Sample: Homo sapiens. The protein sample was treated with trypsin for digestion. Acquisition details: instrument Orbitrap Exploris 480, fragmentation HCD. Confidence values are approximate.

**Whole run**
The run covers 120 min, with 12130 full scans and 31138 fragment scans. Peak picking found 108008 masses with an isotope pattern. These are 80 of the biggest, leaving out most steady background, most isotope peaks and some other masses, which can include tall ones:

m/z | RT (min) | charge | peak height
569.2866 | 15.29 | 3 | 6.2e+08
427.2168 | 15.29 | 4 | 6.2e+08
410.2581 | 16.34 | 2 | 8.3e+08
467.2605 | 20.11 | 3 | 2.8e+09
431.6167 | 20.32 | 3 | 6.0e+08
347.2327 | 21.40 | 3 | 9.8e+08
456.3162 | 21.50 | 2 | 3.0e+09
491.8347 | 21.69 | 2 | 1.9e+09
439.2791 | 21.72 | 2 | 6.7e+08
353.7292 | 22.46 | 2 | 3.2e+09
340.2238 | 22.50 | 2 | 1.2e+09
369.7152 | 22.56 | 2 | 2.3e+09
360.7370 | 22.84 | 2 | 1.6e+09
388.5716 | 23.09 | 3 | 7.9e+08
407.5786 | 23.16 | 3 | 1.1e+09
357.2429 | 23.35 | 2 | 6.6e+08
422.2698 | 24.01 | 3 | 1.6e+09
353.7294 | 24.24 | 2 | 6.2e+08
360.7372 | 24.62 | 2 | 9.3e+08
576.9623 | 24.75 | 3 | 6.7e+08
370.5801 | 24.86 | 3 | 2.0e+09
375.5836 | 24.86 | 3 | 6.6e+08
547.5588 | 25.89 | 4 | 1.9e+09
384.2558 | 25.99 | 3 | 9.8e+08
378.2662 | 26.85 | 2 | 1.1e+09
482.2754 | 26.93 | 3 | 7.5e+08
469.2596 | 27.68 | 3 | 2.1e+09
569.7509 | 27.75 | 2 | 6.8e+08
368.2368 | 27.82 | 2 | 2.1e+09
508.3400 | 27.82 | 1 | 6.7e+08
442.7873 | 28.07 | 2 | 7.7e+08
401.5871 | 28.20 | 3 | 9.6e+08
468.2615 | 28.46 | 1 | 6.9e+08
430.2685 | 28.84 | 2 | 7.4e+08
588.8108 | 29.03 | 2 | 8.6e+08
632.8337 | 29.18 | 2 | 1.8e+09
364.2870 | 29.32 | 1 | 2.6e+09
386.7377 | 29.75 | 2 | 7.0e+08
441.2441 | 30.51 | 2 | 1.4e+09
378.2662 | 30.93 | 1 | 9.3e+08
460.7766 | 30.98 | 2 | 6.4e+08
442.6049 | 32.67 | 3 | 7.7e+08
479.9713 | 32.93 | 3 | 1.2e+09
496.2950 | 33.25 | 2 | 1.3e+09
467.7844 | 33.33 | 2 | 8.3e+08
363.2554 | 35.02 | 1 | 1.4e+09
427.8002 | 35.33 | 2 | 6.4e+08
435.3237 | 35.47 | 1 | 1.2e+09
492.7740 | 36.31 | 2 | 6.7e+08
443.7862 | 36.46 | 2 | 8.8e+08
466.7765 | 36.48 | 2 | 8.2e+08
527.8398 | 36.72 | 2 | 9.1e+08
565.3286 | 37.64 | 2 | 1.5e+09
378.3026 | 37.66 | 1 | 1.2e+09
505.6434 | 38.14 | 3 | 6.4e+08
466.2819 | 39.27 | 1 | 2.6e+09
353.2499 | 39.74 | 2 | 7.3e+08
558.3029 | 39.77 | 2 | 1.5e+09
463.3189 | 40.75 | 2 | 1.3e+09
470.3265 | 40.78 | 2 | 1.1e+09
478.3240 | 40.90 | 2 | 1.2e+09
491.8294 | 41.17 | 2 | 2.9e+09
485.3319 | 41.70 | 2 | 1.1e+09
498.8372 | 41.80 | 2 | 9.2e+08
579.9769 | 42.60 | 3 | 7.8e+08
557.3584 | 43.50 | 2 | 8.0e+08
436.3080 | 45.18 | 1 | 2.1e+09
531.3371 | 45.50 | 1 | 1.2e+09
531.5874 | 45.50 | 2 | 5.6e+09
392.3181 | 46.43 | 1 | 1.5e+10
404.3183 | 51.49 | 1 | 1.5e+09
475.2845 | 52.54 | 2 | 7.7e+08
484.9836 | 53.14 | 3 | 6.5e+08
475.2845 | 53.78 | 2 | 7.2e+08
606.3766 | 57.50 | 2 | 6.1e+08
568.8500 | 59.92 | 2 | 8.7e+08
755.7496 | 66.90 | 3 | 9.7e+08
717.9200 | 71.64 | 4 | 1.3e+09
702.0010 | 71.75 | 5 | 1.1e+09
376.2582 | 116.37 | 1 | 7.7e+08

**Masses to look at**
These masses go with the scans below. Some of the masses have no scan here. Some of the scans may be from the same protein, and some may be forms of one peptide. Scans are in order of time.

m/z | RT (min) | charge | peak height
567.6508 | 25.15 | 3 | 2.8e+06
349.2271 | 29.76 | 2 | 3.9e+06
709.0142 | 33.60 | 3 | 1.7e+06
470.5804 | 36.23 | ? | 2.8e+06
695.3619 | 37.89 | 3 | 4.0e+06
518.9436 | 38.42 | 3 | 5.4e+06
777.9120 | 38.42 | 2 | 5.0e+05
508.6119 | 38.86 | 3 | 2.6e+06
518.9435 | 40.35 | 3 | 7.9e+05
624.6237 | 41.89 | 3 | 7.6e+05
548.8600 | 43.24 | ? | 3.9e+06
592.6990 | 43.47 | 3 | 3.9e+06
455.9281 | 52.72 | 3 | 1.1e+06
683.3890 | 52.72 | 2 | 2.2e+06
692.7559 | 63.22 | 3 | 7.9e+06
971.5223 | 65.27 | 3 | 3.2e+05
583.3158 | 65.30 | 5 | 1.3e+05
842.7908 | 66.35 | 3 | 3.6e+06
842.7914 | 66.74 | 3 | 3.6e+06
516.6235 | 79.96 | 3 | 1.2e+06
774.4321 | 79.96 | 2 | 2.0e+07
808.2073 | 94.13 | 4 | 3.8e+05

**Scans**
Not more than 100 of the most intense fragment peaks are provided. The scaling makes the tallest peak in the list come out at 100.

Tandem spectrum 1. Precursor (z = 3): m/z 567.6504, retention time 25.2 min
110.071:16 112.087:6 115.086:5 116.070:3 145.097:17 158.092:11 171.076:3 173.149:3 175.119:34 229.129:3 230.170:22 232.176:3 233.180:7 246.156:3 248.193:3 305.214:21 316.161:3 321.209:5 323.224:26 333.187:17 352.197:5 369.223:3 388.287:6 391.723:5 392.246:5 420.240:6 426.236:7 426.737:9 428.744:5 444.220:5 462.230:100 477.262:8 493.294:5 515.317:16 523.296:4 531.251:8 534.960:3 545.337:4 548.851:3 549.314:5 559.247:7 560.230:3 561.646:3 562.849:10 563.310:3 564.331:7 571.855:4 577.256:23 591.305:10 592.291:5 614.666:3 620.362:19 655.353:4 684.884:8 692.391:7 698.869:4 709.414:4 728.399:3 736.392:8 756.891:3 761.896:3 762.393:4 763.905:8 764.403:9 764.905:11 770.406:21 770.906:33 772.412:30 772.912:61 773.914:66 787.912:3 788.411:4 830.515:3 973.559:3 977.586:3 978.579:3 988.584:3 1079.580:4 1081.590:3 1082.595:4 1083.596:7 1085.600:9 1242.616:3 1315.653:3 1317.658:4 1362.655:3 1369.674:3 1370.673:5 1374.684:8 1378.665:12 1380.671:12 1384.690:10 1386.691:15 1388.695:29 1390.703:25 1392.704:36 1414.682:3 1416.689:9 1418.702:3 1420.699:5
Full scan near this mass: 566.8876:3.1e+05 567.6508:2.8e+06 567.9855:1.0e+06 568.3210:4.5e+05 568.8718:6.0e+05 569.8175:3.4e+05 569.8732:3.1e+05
Candidate sequences: {"(+304.21)-STAQK(+304.21)N(+0.98)ESAR": "99%"}
Marked peaks:
mz,ion
175.12,y_1
246.16,y_2
333.19,y_3
462.23,y_4
577.26,y_5
655.35,y_9++
392.25,b_1
493.29,b_2
564.33,b_3
692.39,b_4
562.85,b_5++
620.36,b_6++
684.88,b_7++
728.40,b_8++
158.09,y_1-NH3
229.13,y_2-NH3
316.16,y_3-NH3
444.22,y_4-H2O
559.25,y_5-H2O
560.23,y_5-NH3
561.65,p-H2O+++
112.09,imm(R-NH3)
305.21,cleaved tag

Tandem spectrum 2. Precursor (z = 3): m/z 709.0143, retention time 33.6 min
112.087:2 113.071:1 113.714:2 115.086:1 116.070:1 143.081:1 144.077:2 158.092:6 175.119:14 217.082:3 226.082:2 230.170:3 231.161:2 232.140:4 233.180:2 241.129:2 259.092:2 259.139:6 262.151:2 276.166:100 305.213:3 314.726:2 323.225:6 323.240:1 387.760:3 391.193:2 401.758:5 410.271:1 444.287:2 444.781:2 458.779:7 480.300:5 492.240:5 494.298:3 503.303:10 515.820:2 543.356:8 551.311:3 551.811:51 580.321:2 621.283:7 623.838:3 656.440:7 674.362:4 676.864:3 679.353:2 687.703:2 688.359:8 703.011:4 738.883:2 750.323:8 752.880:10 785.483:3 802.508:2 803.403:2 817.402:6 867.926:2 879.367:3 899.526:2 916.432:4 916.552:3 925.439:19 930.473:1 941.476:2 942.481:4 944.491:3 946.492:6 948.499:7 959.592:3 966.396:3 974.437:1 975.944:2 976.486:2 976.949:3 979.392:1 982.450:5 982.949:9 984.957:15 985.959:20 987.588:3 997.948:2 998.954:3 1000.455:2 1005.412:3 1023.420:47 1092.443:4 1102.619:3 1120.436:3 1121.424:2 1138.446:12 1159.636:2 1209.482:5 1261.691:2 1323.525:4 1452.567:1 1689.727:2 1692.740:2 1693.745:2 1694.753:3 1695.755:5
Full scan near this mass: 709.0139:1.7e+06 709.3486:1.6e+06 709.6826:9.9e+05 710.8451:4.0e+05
Candidate sequences: {"(+304.21)-RVIENADGSEEETDTR": "99%"}
Marked peaks:
mz,ion
175.12,y_1
276.17,y_2
391.19,y_3
492.24,y_4
621.28,y_5
750.32,y_6
879.37,y_7
966.40,y_8
1023.42,y_9
1138.45,y_10
1209.48,y_11
1323.53,y_12
1452.57,y_13
231.16,b_1++
802.51,b_4
401.76,b_4++
916.55,b_5
458.78,b_5++
987.59,b_6
494.30,b_6++
1102.62,b_7
551.81,b_7++
1159.64,b_8
580.32,b_8++
623.84,b_9++
688.36,b_10++
752.88,b_11++
817.40,b_12++
867.93,b_13++
925.44,b_14++
158.09,y_1-NH3
259.14,y_2-NH3
1005.41,y_9-H2O
1120.44,y_10-H2O
1121.42,y_10-NH3
543.36,b_2-NH3
656.44,b_3-NH3
785.48,b_4-NH3
899.53,b_5-NH3
679.35,b_10-H2O++
916.43,b_14-H2O++
959.59,a_6
703.01,p-H2O+++
217.08,int. SE
259.09,int. EE
112.09,imm(R-NH3)
305.21,cleaved tag

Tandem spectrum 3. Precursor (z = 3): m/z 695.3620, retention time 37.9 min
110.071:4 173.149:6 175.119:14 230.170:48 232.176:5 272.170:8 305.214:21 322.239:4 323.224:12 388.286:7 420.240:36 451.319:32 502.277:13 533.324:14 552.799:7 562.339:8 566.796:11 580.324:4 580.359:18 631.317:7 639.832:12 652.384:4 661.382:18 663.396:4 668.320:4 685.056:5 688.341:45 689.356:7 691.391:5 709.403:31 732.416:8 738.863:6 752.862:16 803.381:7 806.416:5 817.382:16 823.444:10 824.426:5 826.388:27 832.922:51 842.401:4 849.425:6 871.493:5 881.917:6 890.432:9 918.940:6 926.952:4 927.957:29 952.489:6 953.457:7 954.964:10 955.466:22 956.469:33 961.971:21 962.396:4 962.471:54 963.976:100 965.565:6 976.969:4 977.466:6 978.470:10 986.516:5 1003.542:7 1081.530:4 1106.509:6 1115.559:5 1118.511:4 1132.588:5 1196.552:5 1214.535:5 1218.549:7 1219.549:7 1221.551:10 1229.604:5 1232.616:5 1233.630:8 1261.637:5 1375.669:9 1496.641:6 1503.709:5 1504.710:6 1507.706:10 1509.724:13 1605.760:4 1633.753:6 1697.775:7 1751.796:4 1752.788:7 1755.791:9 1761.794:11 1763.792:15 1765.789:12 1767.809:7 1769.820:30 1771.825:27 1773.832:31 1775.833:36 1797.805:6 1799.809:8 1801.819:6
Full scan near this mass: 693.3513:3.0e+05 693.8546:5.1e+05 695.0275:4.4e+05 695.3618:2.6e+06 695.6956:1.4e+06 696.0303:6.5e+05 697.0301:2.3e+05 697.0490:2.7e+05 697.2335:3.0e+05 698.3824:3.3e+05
Candidate sequences: {"(+304.21)-DLQARDEQ(+0.98)NEEK(+304.21)": "95%"}
Marked peaks:
mz,ion
451.32,y_1
580.36,y_2
709.40,y_3
823.44,y_4
952.49,y_5
1081.53,y_6
1196.55,y_7
832.92,y_11++
420.24,b_1
533.32,b_2
661.38,b_3
732.42,b_4
1003.54,b_6
502.28,b_6++
1132.59,b_7
566.80,b_7++
1261.64,b_8
631.32,b_8++
1375.67,b_9
688.34,b_9++
1504.71,b_10
752.86,b_10++
1633.75,b_11
817.38,b_11++
691.39,y_3-H2O
806.42,y_4-NH3
668.32,y_8-NH3++
871.49,b_5-NH3
986.52,b_6-NH3
1115.56,b_7-NH3
1233.63,a_8
1605.76,a_11
689.36,p-H2O+++
305.21,cleaved tag

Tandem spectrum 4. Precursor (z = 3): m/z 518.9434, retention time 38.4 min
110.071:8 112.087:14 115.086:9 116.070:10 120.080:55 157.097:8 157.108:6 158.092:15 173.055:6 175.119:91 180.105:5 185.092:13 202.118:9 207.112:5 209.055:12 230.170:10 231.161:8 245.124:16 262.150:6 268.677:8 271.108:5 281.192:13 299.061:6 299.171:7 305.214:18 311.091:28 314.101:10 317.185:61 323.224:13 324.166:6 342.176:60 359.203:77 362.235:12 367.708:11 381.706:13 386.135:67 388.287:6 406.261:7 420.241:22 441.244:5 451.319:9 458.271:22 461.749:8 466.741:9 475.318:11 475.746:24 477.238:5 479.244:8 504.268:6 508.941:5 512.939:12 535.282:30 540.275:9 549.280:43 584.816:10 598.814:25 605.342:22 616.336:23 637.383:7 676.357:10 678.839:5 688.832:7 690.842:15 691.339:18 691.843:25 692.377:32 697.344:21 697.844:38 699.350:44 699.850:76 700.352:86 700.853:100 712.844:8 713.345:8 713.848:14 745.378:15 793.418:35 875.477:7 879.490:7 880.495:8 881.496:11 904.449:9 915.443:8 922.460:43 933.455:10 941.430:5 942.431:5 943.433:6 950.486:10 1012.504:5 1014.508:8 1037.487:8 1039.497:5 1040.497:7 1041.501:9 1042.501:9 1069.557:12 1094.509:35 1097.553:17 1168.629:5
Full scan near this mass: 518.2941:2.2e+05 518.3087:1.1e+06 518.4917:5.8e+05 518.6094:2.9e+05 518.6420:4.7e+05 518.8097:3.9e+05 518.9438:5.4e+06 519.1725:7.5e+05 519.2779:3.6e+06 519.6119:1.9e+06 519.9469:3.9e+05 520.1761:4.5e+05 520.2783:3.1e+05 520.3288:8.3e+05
Candidate sequences: {"(+304.21)-RGN(+0.98)ETSFVPSR": "98%"}
Marked peaks:
mz,ion
175.12,y_1
262.15,y_2
359.20,y_3
180.11,y_3++
458.27,y_4
605.34,y_5
692.38,y_6
793.42,y_7
922.46,y_8
1037.49,y_9
1094.51,y_10
231.16,b_1++
317.19,b_3++
381.71,b_4++
950.49,b_6
475.75,b_6++
1097.55,b_7
549.28,b_7++
598.81,b_8++
157.11,y_1-H2O
158.09,y_1-NH3
245.12,y_2-NH3
342.18,y_3-NH3
441.24,y_4-NH3
904.45,y_8-H2O
616.34,b_3-NH3
745.38,b_4-NH3
933.46,b_6-NH3
466.74,b_6-H2O++
540.28,b_7-H2O++
1069.56,a_7
512.94,p-H2O+++
157.10,int. PS-CO
173.06,int. GN(+0.98)
185.09,int. PS
112.09,imm(R-NH3)
120.08,imm(F)
305.21,cleaved tag

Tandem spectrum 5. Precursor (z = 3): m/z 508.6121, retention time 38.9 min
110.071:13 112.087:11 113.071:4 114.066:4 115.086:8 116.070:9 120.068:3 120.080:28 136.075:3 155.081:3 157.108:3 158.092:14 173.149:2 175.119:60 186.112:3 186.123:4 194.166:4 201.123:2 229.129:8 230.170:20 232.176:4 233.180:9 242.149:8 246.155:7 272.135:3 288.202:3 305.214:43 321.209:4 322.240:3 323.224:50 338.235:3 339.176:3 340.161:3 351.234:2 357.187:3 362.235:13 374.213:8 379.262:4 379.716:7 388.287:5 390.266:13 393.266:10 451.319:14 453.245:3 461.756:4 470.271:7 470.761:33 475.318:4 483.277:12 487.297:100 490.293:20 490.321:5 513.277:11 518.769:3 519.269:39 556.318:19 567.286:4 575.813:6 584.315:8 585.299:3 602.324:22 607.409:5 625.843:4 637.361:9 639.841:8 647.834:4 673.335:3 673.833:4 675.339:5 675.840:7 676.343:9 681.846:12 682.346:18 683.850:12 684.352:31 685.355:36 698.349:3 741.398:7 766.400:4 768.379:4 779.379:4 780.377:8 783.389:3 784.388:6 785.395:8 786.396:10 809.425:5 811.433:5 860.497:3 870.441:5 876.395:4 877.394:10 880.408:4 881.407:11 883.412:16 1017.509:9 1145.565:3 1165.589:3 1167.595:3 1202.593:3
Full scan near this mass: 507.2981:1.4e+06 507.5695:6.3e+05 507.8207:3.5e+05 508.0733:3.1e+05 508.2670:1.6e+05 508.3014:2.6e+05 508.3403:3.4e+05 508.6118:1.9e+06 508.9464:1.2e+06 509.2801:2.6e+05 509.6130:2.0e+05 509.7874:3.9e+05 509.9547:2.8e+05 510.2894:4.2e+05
Candidate sequences: {"(+304.21)-GQFERDLQAR": "99%"}
Marked peaks:
mz,ion
175.12,y_1
246.16,y_2
374.21,y_3
487.30,y_4
602.32,y_5
379.72,y_6++
362.24,b_1
490.29,b_2
637.36,b_3
766.40,b_4
461.76,b_5++
519.27,b_6++
575.81,b_7++
639.84,b_8++
157.11,y_1-H2O
158.09,y_1-NH3
229.13,y_2-NH3
357.19,y_3-NH3
470.27,y_4-NH3
584.32,y_5-H2O
585.30,y_5-NH3
741.40,y_6-NH3
870.44,y_7-NH3
1017.51,y_8-NH3
1145.57,y_9-NH3
453.25,b_5-NH3++
513.28,int. RDLQ
112.09,imm(R-NH3)
120.08,imm(F)
305.21,cleaved tag

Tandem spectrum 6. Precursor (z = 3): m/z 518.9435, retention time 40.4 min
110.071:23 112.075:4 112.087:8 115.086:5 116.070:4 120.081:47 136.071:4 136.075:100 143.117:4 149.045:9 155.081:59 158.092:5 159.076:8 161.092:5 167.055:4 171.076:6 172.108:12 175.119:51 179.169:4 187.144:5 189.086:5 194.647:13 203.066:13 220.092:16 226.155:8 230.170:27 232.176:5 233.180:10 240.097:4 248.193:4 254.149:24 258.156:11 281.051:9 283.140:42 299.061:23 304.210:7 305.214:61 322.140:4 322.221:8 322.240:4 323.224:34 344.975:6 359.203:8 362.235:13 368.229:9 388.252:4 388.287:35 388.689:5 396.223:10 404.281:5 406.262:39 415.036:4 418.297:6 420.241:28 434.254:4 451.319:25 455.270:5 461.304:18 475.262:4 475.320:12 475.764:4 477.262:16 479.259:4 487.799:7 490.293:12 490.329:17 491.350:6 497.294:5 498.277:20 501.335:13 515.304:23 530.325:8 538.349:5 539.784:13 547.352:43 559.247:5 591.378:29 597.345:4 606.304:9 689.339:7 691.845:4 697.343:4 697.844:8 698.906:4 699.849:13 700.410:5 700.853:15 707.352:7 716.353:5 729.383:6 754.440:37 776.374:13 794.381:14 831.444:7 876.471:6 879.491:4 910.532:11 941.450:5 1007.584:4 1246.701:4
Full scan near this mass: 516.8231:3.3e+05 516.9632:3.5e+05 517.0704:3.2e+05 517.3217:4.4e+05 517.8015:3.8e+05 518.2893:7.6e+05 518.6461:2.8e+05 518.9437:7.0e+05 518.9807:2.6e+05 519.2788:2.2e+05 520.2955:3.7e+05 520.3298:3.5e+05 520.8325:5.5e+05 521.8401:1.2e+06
Candidate sequences: {"(+304.21)-GN(+0.98)ETSFVPSRR": "99%"}
Marked peaks:
mz,ion
175.12,y_1
515.30,y_4
258.16,y_4++
475.26,y_8++
539.78,y_9++
362.24,b_1
477.26,b_2
606.30,b_3
707.35,b_4
794.38,b_5
941.45,b_6
158.09,y_1-NH3
497.29,y_4-H2O
498.28,y_4-NH3
597.35,y_5-NH3
831.44,y_7-NH3
689.34,b_4-H2O
776.37,b_5-H2O
112.09,imm(R-NH3)
120.08,imm(F)
305.21,cleaved tag
475.76,y_8++ iso1

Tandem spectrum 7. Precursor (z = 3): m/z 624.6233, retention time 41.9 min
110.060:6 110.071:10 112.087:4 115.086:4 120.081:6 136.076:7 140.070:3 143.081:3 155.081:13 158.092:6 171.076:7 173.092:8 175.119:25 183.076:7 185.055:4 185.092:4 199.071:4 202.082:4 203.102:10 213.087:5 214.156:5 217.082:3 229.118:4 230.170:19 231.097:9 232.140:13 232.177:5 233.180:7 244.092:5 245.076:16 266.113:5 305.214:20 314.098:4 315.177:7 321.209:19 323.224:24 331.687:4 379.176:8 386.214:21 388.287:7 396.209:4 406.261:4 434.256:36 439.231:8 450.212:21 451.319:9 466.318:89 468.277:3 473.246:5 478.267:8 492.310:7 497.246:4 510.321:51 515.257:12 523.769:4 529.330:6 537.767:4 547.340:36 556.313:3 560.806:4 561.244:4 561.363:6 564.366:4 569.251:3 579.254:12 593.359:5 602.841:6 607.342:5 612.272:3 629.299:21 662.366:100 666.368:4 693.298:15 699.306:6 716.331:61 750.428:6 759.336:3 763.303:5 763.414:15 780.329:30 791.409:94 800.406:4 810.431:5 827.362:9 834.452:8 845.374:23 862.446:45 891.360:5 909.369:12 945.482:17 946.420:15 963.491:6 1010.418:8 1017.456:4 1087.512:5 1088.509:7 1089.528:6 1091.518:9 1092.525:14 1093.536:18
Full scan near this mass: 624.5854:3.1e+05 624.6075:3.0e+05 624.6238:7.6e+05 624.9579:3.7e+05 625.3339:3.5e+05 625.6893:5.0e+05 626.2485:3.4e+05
Candidate sequences: {"(+304.21)-ELDEATESNEAM(+15.99)GR": "99%"}
Marked peaks:
mz,ion
175.12,y_1
232.14,y_2
379.18,y_3
450.21,y_4
579.25,y_5
693.30,y_6
780.33,y_7
909.37,y_8
1010.42,y_9
434.26,b_1
547.34,b_2
662.37,b_3
791.41,b_4
862.45,b_5
963.49,b_6
158.09,y_1-NH3
315.18,y_3-CH4SO
386.21,y_4-CH4SO
515.26,y_5-CH4SO
561.24,y_5-H2O
629.30,y_6-CH4SO
716.33,y_7-CH4SO
763.30,y_7-NH3
845.37,y_8-CH4SO
891.36,y_8-H2O
946.42,y_9-CH4SO
1017.46,y_10-CH4SO
529.33,b_2-H2O
945.48,b_6-H2O
406.26,a_1
763.41,a_4
834.45,a_5
155.08,int. AT-H2O
173.09,int. AT
199.07,int. ES-H2O
202.08,int. SN
203.10,int. TE-CO
213.09,int. TE-H2O
217.08,int. ES
229.12,int. LD
231.10,int. TE
244.09,int. NE
245.08,int. DE
112.09,imm(R-NH3)
305.21,cleaved tag

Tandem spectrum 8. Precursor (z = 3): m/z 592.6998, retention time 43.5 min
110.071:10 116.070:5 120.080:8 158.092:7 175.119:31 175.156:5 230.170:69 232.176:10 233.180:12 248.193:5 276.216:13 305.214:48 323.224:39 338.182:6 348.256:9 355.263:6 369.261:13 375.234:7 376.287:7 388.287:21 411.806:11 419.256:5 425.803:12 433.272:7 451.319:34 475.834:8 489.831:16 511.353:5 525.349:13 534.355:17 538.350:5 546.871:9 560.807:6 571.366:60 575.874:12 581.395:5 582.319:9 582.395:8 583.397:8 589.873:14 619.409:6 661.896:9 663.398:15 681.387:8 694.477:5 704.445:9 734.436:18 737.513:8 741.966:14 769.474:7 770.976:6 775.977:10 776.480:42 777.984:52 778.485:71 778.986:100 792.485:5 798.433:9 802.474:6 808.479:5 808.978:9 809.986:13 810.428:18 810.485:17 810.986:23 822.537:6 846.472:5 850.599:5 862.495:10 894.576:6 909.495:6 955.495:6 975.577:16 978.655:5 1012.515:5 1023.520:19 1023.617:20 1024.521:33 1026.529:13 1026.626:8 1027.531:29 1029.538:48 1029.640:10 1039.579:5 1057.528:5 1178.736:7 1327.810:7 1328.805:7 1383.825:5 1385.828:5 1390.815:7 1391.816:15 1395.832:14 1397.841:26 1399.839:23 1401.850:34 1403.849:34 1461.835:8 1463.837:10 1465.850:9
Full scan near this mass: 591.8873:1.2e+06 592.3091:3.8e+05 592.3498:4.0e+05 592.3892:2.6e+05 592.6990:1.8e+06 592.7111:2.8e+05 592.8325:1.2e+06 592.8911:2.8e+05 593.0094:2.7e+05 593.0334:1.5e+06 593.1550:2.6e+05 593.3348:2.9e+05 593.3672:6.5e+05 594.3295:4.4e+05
Candidate sequences: {"(+304.21)-K(+304.21)LQAQ(+0.98)M(+15.99)K(+304.21)": "60%"}
Marked peaks:
mz,ion
451.32,y_1
798.43,y_4
1039.58,y_6
737.51,b_1
369.26,b_1++
850.60,b_2
425.80,b_2++
978.66,b_3
489.83,b_3++
525.35,b_4++
1178.74,b_5
589.87,b_5++
534.36,y_2-CH4SO
663.40,y_3-CH4SO
734.44,y_4-CH4SO
862.50,y_5-CH4SO
975.58,y_6-CH4SO
571.37,p-CH4SO+++
305.21,cleaved tag

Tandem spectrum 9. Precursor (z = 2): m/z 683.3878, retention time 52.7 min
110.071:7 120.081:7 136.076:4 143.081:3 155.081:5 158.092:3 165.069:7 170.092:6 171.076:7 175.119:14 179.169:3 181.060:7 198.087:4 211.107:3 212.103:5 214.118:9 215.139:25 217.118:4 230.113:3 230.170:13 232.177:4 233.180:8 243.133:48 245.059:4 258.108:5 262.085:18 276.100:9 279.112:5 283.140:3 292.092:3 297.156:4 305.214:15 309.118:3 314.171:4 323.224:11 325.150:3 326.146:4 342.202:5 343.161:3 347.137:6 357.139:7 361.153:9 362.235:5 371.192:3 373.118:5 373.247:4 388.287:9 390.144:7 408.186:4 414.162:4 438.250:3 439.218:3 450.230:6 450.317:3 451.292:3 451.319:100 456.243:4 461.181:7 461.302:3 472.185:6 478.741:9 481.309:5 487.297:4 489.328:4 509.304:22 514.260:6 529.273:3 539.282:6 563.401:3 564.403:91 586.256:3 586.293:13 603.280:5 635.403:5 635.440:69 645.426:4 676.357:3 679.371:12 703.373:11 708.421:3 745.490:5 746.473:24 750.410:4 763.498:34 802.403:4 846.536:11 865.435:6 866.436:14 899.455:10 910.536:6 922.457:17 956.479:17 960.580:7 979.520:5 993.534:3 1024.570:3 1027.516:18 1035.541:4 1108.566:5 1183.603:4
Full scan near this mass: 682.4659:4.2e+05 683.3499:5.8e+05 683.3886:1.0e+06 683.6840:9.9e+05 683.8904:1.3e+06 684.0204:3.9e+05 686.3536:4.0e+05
Candidate sequences: {"LEVNM(+15.99)QALK(+304.21)": "99%"}
Marked peaks:
mz,ion
451.32,y_1
564.40,y_2
635.44,y_3
763.50,y_4
910.54,y_5
1024.57,y_6
243.13,b_2
342.20,b_3
456.24,b_4
603.28,b_5
745.49,y_4-H2O
746.47,y_4-NH3
846.54,y_5-CH4SO
960.58,y_6-CH4SO
439.22,b_4-NH3
539.28,b_5-CH4SO
586.26,b_5-NH3
215.14,a_2
214.12,int. VN
262.09,int. NM(+15.99)
276.10,int. M(+15.99)Q
325.15,int. EVN-H2O
343.16,int. EVN
347.14,int. M(+15.99)QA
361.15,int. VNM(+15.99)
390.14,int. NM(+15.99)Q
461.18,int. NM(+15.99)QA
305.21,cleaved tag

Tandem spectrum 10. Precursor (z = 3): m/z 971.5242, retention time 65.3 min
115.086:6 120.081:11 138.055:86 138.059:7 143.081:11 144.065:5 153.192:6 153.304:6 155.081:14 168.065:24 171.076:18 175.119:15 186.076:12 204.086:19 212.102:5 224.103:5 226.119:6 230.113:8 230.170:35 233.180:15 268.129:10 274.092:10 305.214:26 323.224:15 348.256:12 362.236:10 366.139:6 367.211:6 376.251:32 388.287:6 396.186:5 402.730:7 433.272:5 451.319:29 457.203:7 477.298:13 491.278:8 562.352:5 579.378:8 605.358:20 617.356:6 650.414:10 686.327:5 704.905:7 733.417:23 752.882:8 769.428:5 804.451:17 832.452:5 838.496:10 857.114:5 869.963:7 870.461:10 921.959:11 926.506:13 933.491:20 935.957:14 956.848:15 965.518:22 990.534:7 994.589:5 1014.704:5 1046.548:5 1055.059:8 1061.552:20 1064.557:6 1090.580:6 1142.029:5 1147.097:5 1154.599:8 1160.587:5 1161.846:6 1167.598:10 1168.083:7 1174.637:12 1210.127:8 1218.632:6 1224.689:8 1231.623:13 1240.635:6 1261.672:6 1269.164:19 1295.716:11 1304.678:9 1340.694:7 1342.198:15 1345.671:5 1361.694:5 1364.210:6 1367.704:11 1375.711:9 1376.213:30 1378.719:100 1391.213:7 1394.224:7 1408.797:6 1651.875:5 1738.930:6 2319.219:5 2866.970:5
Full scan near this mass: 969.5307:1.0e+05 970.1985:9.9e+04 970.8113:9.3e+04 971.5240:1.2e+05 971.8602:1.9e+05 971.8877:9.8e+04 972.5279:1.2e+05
Candidate sequences: {"(+304.21)-ATQQAEQLSNELATERSTAQK(+304.21)": "99%"}
Marked peaks:
mz,ion
451.32,y_1
579.38,y_2
650.41,y_3
838.50,y_5
994.59,y_6
1224.69,y_8
1295.72,y_9
1408.80,y_10
704.91,y_10++
769.43,y_11++
1651.88,y_12
1738.93,y_13
869.96,y_13++
926.51,y_14++
990.53,y_15++
1055.06,y_16++
1090.58,y_17++
1154.60,y_18++
1218.63,y_19++
1269.16,y_20++
376.25,b_1
477.30,b_2
605.36,b_3
733.42,b_4
804.45,b_5
933.49,b_6
1061.55,b_7
1174.64,b_8
1261.67,b_9
1375.71,b_10
1167.60,b_19++
1231.62,b_20++
562.35,y_2-NH3
1046.55,y_16-NH3++
1210.13,y_19-NH3++
348.26,a_1
965.52,p-H2O+++
457.20,int. QQAE
305.21,cleaved tag
870.46,y_13++ iso1

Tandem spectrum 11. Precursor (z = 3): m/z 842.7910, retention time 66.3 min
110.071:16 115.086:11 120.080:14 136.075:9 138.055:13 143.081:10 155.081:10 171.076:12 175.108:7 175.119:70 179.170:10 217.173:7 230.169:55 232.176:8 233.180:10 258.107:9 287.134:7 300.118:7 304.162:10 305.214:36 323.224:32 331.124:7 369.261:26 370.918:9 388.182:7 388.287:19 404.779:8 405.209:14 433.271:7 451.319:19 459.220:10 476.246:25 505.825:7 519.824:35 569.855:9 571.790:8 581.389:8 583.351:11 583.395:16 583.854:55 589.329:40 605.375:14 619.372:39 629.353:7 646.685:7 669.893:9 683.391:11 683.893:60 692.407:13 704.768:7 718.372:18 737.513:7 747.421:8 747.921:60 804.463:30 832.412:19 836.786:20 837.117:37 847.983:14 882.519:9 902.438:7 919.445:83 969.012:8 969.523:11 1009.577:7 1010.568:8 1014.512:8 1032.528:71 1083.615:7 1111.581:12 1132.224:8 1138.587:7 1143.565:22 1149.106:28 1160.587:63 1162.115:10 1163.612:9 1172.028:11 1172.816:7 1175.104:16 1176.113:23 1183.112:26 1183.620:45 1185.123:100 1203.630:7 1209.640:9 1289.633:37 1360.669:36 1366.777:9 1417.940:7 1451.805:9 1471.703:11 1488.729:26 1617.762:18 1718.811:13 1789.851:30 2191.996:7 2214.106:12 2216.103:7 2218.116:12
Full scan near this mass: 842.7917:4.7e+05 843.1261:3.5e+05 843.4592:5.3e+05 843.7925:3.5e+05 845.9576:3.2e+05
Candidate sequences: {"(+304.21)-K(+304.21)ATQ(+0.98)QAEQLSNELATER": "98%"}
Marked peaks:
mz,ion
175.12,y_1
304.16,y_2
405.21,y_3
476.25,y_4
589.33,y_5
718.37,y_6
832.41,y_7
919.45,y_8
1032.53,y_9
1160.59,y_10
1289.63,y_11
1360.67,y_12
1488.73,y_13
1617.76,y_14
1718.81,y_15
1789.85,y_16
737.51,b_1
369.26,b_1++
404.78,b_2++
519.82,b_4++
583.85,b_5++
619.37,b_6++
1366.78,b_7
683.89,b_7++
747.92,b_8++
804.46,b_9++
847.98,b_10++
969.52,b_12++
287.13,y_2-NH3
388.18,y_3-NH3
459.22,y_4-NH3
1014.51,y_9-H2O
1143.57,y_10-NH3
571.79,y_10-H2O++
1471.70,y_13-NH3
836.79,p-H2O+++
837.12,p-NH3+++
258.11,int. Q(+0.98)Q
331.12,int. SNE
305.21,cleaved tag

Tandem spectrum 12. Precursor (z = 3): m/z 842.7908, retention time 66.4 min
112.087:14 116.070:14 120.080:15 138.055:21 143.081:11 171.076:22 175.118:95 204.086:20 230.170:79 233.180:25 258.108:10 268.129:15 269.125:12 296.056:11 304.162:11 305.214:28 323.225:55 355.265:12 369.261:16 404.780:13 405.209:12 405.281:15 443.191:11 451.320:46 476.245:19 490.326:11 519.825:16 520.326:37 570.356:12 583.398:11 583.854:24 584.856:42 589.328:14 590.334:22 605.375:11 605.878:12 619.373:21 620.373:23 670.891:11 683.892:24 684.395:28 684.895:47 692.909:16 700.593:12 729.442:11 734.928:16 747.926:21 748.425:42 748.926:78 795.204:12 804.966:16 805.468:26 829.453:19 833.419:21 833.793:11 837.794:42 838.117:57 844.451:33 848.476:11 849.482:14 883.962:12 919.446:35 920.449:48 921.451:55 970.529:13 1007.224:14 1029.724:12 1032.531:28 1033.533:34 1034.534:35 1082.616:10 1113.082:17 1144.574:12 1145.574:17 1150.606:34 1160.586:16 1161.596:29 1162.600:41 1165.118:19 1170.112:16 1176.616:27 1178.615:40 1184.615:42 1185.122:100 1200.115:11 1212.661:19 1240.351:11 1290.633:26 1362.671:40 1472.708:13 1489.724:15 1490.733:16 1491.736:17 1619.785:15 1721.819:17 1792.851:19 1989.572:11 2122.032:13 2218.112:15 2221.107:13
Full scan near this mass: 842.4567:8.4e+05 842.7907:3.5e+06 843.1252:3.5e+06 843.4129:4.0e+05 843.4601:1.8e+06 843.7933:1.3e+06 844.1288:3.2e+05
The same precursor as scan 11 and at about the same time. Recurring here: that scan's y_1, y_2, y_3, y_4, y_5, y_8, y_9 and y_10.
Candidate sequences: {"(+304.21)-K(+304.21)ATQ(+0.98)QAEQLSNELATER": "85%", "(+304.21)-K(+304.21)ATQQ(+0.98)AEQLSNELATER": "10%"}
Positional isomers that this scan does not fully resolve.
Marked peaks for the leading candidate:
mz,ion
175.12,y_1
304.16,y_2
405.21,y_3
476.25,y_4
589.33,y_5
919.45,y_8
1032.53,y_9
1160.59,y_10
369.26,b_1++
404.78,b_2++
519.83,b_4++
583.85,b_5++
619.37,b_6++
683.89,b_7++
747.93,b_8++
1176.62,b_16++
112.09,imm(R-NH3)
305.21,cleaved tag
684.40,b_7++ iso1
1033.53,y_9 iso1
1034.53,y_9 iso2

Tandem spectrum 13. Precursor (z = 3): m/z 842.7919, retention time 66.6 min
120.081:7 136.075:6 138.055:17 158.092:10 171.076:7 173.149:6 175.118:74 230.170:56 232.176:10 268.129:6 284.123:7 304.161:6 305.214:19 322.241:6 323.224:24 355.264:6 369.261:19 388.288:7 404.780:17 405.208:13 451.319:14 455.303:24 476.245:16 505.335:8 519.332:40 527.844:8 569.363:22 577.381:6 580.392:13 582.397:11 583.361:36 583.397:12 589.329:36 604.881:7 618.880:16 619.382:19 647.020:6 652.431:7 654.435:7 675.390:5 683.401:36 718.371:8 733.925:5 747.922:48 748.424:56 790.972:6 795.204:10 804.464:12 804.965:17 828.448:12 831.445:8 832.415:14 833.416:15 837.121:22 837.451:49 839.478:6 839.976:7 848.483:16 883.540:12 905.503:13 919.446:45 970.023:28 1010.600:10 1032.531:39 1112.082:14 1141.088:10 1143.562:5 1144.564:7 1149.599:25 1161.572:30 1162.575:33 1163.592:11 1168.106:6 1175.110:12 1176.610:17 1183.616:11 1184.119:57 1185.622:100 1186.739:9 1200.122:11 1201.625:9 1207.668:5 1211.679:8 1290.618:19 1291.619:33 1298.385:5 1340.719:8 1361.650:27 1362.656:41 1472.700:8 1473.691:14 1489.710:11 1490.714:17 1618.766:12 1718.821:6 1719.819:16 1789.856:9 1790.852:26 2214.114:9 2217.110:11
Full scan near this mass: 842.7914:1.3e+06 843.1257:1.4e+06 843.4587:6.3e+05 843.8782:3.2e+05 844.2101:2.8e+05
Same precursor as scan 11 and at about the same time. A modification may sit on another residue here, which would move the fragments between the two sites. Recurring here: scan 11's y_4, y_5, y_6, y_7, y_8, y_9, y_15 and y_16.
Candidate sequences: {"(+304.21)-K(+304.21)ATQQAEQ(+0.98)LSNELATER": "99%"}
Marked peaks:
mz,ion
175.12,y_1
304.16,y_2
405.21,y_3
476.25,y_4
589.33,y_5
718.37,y_6
832.42,y_7
919.45,y_8
1032.53,y_9
1161.57,y_10
1290.62,y_11
1361.65,y_12
1489.71,y_13
1718.82,y_15
1789.86,y_16
369.26,b_1++
404.78,b_2++
455.30,b_3++
519.33,b_4++
583.36,b_5++
618.88,b_6++
683.40,b_7++
747.92,b_8++
804.46,b_9++
158.09,y_1-NH3
1143.56,y_10-H2O
1168.11,b_16-NH3++
837.12,p-NH3+++
305.21,cleaved tag
619.38,b_6++ iso1
748.42,b_8++ iso1
804.97,b_9++ iso1
833.42,y_7 iso1
837.45,p-NH3+++ iso1
1144.56,y_10-H2O iso1
1162.58,y_10 iso1
1362.66,y_12 iso1
1490.71,y_13 iso1

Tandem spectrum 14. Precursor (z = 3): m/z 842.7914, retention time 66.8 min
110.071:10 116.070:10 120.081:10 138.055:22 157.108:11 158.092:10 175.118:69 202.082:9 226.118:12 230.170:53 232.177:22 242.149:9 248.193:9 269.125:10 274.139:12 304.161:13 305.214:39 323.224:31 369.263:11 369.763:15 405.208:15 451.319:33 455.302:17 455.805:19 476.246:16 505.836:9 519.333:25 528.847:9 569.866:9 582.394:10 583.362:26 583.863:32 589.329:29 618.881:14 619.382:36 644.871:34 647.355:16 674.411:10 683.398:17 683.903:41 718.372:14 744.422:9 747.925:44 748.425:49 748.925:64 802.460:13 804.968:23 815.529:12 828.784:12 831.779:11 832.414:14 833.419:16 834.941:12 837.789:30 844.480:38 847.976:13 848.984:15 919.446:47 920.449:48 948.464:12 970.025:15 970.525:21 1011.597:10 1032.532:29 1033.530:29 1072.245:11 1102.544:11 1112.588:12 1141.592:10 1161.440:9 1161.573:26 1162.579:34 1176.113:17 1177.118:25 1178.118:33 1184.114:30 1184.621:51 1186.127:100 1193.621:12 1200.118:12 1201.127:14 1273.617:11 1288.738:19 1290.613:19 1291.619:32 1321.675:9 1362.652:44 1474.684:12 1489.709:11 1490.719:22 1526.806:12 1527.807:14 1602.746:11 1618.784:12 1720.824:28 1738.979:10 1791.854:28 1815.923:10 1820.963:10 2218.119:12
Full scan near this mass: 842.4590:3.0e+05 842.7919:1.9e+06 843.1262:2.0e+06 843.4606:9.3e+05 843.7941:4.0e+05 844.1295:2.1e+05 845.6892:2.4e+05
Same precursor as scan 11. A modification may sit on another residue here, which would move the fragments between the two sites. Recurring here: that scan's y_2, y_3, y_4, y_5, y_6, y_7, y_8 and y_9.
Candidate sequences: {"(+304.21)-K(+304.21)ATQQAEQ(+0.98)LSNELATER": "99%"}
Marked peaks:
mz,ion
175.12,y_1
304.16,y_2
405.21,y_3
476.25,y_4
589.33,y_5
718.37,y_6
832.41,y_7
919.45,y_8
1032.53,y_9
1161.57,y_10
1290.61,y_11
1489.71,y_13
369.26,b_1++
455.30,b_3++
519.33,b_4++
583.36,b_5++
618.88,b_6++
683.40,b_7++
747.93,b_8++
847.98,b_10++
157.11,y_1-H2O
158.09,y_1-NH3
305.21,cleaved tag
455.81,b_3++ iso1
583.86,b_5++ iso1
748.43,b_8++ iso1
748.93,b_8++ iso2
920.45,y_8 iso1
1033.53,y_9 iso1
1162.58,y_10 iso1

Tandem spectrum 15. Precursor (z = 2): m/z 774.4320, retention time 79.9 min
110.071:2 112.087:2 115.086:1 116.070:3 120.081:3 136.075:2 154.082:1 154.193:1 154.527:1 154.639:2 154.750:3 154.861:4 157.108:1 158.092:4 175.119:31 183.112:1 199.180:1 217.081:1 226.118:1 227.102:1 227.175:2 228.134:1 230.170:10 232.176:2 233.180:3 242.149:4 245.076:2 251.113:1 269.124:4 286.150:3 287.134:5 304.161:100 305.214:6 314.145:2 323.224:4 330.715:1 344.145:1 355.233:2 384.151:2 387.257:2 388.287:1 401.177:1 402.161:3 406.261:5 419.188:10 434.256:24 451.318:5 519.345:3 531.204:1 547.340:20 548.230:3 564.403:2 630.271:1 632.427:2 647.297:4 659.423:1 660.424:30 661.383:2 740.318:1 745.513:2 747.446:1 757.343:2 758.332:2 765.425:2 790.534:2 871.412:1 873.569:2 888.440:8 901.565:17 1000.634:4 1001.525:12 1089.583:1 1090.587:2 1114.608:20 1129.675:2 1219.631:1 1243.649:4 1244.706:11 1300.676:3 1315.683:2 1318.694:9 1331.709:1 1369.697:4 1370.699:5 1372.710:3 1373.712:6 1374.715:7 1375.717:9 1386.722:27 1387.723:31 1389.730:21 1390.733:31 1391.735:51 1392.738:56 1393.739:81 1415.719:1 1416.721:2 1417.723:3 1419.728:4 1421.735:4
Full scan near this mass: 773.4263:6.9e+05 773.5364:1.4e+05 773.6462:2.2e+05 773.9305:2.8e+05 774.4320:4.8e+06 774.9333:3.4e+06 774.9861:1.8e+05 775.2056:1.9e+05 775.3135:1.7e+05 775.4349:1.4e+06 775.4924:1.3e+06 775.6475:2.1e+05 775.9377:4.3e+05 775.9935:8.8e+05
Candidate sequences: {"(+304.21)-EILLQVEDER": "99%"}
Marked peaks:
mz,ion
175.12,y_1
304.16,y_2
419.19,y_3
548.23,y_4
647.30,y_5
888.44,y_7
1001.53,y_8
1114.61,y_9
434.26,b_1
547.34,b_2
660.42,b_3
901.57,b_5
1000.63,b_6
1129.68,b_7
1244.71,b_8
157.11,y_1-H2O
158.09,y_1-NH3
286.15,y_2-H2O
287.13,y_2-NH3
401.18,y_3-H2O
402.16,y_3-NH3
531.20,y_4-NH3
630.27,y_5-NH3
757.34,y_6-H2O
758.33,y_6-NH3
871.41,y_7-NH3
406.26,a_1
519.35,a_2
632.43,a_3
873.57,a_5
765.43,p-H2O++
199.18,int. IL-CO
217.08,int. ED-CO
227.18,int. IL
228.13,int. QV
242.15,int. LQ
245.08,int. ED
344.15,int. VED
355.23,int. LLQ
112.09,imm(R-NH3)
305.21,cleaved tag

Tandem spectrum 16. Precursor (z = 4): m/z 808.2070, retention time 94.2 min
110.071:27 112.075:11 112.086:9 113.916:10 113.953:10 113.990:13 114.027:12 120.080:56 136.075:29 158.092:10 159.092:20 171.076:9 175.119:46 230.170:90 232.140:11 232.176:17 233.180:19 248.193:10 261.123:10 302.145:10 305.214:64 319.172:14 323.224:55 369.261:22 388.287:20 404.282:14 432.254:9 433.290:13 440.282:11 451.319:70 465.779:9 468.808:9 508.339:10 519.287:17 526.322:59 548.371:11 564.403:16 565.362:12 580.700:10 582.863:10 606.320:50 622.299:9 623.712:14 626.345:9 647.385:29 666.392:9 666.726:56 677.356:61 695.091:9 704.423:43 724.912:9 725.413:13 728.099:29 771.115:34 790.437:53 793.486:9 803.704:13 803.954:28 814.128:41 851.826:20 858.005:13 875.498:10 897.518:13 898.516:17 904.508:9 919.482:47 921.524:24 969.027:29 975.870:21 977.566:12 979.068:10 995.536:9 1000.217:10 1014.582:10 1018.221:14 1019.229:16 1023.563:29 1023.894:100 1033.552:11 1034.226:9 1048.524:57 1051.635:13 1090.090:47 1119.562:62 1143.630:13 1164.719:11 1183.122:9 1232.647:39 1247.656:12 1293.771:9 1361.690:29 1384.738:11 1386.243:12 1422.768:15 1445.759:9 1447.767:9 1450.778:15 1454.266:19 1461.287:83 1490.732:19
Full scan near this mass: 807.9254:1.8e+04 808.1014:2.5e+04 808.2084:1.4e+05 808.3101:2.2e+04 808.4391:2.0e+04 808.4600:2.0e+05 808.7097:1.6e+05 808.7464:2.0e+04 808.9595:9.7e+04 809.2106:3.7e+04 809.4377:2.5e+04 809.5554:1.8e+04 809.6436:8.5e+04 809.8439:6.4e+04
Candidate sequences: {"(+304.21)-K(+304.21)QADLEK(+304.21)E(+14.02)ELAEELASSLSGR": "80%", "(+304.21)-K(+304.21)QADLEK(+304.21)EE(+14.02)LAEELASSLSGR": "5%"}
Positional isomers that this scan does not fully resolve.
Marked peaks for the leading candidate:
mz,ion
175.12,y_1
232.14,y_2
319.17,y_3
432.25,y_4
519.29,y_5
606.32,y_6
677.36,y_7
790.44,y_8
919.48,y_9
1048.52,y_10
1119.56,y_11
1232.65,y_12
1361.69,y_13
969.03,y_15++
1033.55,y_16++
1090.09,y_17++
1183.12,y_19++
369.26,b_1++
433.29,b_2++
468.81,b_3++
1051.64,b_4
526.32,b_4++
1164.72,b_5
582.86,b_5++
1293.77,b_6
647.39,b_6++
623.71,b_8+++
666.73,b_9+++
704.42,b_10+++
728.10,b_11+++
771.12,b_12+++
814.13,b_13+++
851.83,b_14+++
875.50,b_15+++
904.51,b_16+++
1019.23,b_20+++
158.09,y_1-NH3
302.15,y_3-NH3
803.70,p-H2O++++
803.95,p-NH3++++
112.09,imm(R-NH3)
305.21,cleaved tag

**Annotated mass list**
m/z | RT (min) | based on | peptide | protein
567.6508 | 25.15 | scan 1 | (+304.21)-STAQK(+304.21)N(+0.98)ESAR | MYH11
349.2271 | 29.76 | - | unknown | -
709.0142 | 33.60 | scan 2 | (+304.21)-RVIENADGSEEETDTR | MYH11
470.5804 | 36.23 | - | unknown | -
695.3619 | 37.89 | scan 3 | (+304.21)-DLQARDEQ(+0.98)NEEK(+304.21) | MYH11
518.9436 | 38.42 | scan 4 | (+304.21)-RGN(+0.98)ETSFVPSR | MYH11
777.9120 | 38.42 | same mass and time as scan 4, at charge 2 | (+304.21)-RGN(+0.98)ETSFVPSR | MYH11
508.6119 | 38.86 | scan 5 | (+304.21)-GQFERDLQAR | MYH11
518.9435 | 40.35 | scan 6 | (+304.21)-GN(+0.98)ETSFVPSRR | MYH11
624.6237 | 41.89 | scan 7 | (+304.21)-ELDEATESNEAM(+15.99)GR | MYH11
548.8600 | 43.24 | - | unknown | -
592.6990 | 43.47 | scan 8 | (+304.21)-K(+304.21)LQAQ(+0.98)M(+15.99)K(+304.21) (uncertain) | MYH11 (or a close relative), if the peptide is right
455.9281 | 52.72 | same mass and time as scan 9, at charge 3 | LEVNM(+15.99)QALK(+304.21) | MYH11
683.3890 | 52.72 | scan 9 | LEVNM(+15.99)QALK(+304.21) | MYH11
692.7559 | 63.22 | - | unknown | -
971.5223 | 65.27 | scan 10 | (+304.21)-ATQQAEQLSNELATERSTAQK(+304.21) | MYH11
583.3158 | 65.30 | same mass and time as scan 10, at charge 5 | (+304.21)-ATQQAEQLSNELATERSTAQK(+304.21) | MYH11
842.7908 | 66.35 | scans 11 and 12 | (+304.21)-K(+304.21)ATQ(+0.98)QAEQLSNELATER | MYH11
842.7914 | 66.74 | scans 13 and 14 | (+304.21)-K(+304.21)ATQQAEQ(+0.98)LSNELATER | MYH11
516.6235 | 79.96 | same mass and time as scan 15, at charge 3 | (+304.21)-EILLQVEDER | MYH11
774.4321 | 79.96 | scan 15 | (+304.21)-EILLQVEDER | MYH11
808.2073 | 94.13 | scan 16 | (+304.21)-K(+304.21)QADLEK(+304.21)E(+14.02)ELAEELASSLSGR (site uncertain) | MYH11

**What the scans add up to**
- Scans 1, 2, 3, 4, 5, 6, 7, 9, 10, 11, 12, 13, 14, 15 and 16: 12 peptides of Myosin-11 (MYH11, P35749). These scans cover residues 1565-1590, 1704-1724, 1761-1787, 1853-1862, 1906-1919, 1930-1941 and 1946-1961 of its 1972 residues. Scan 8 may belong here too.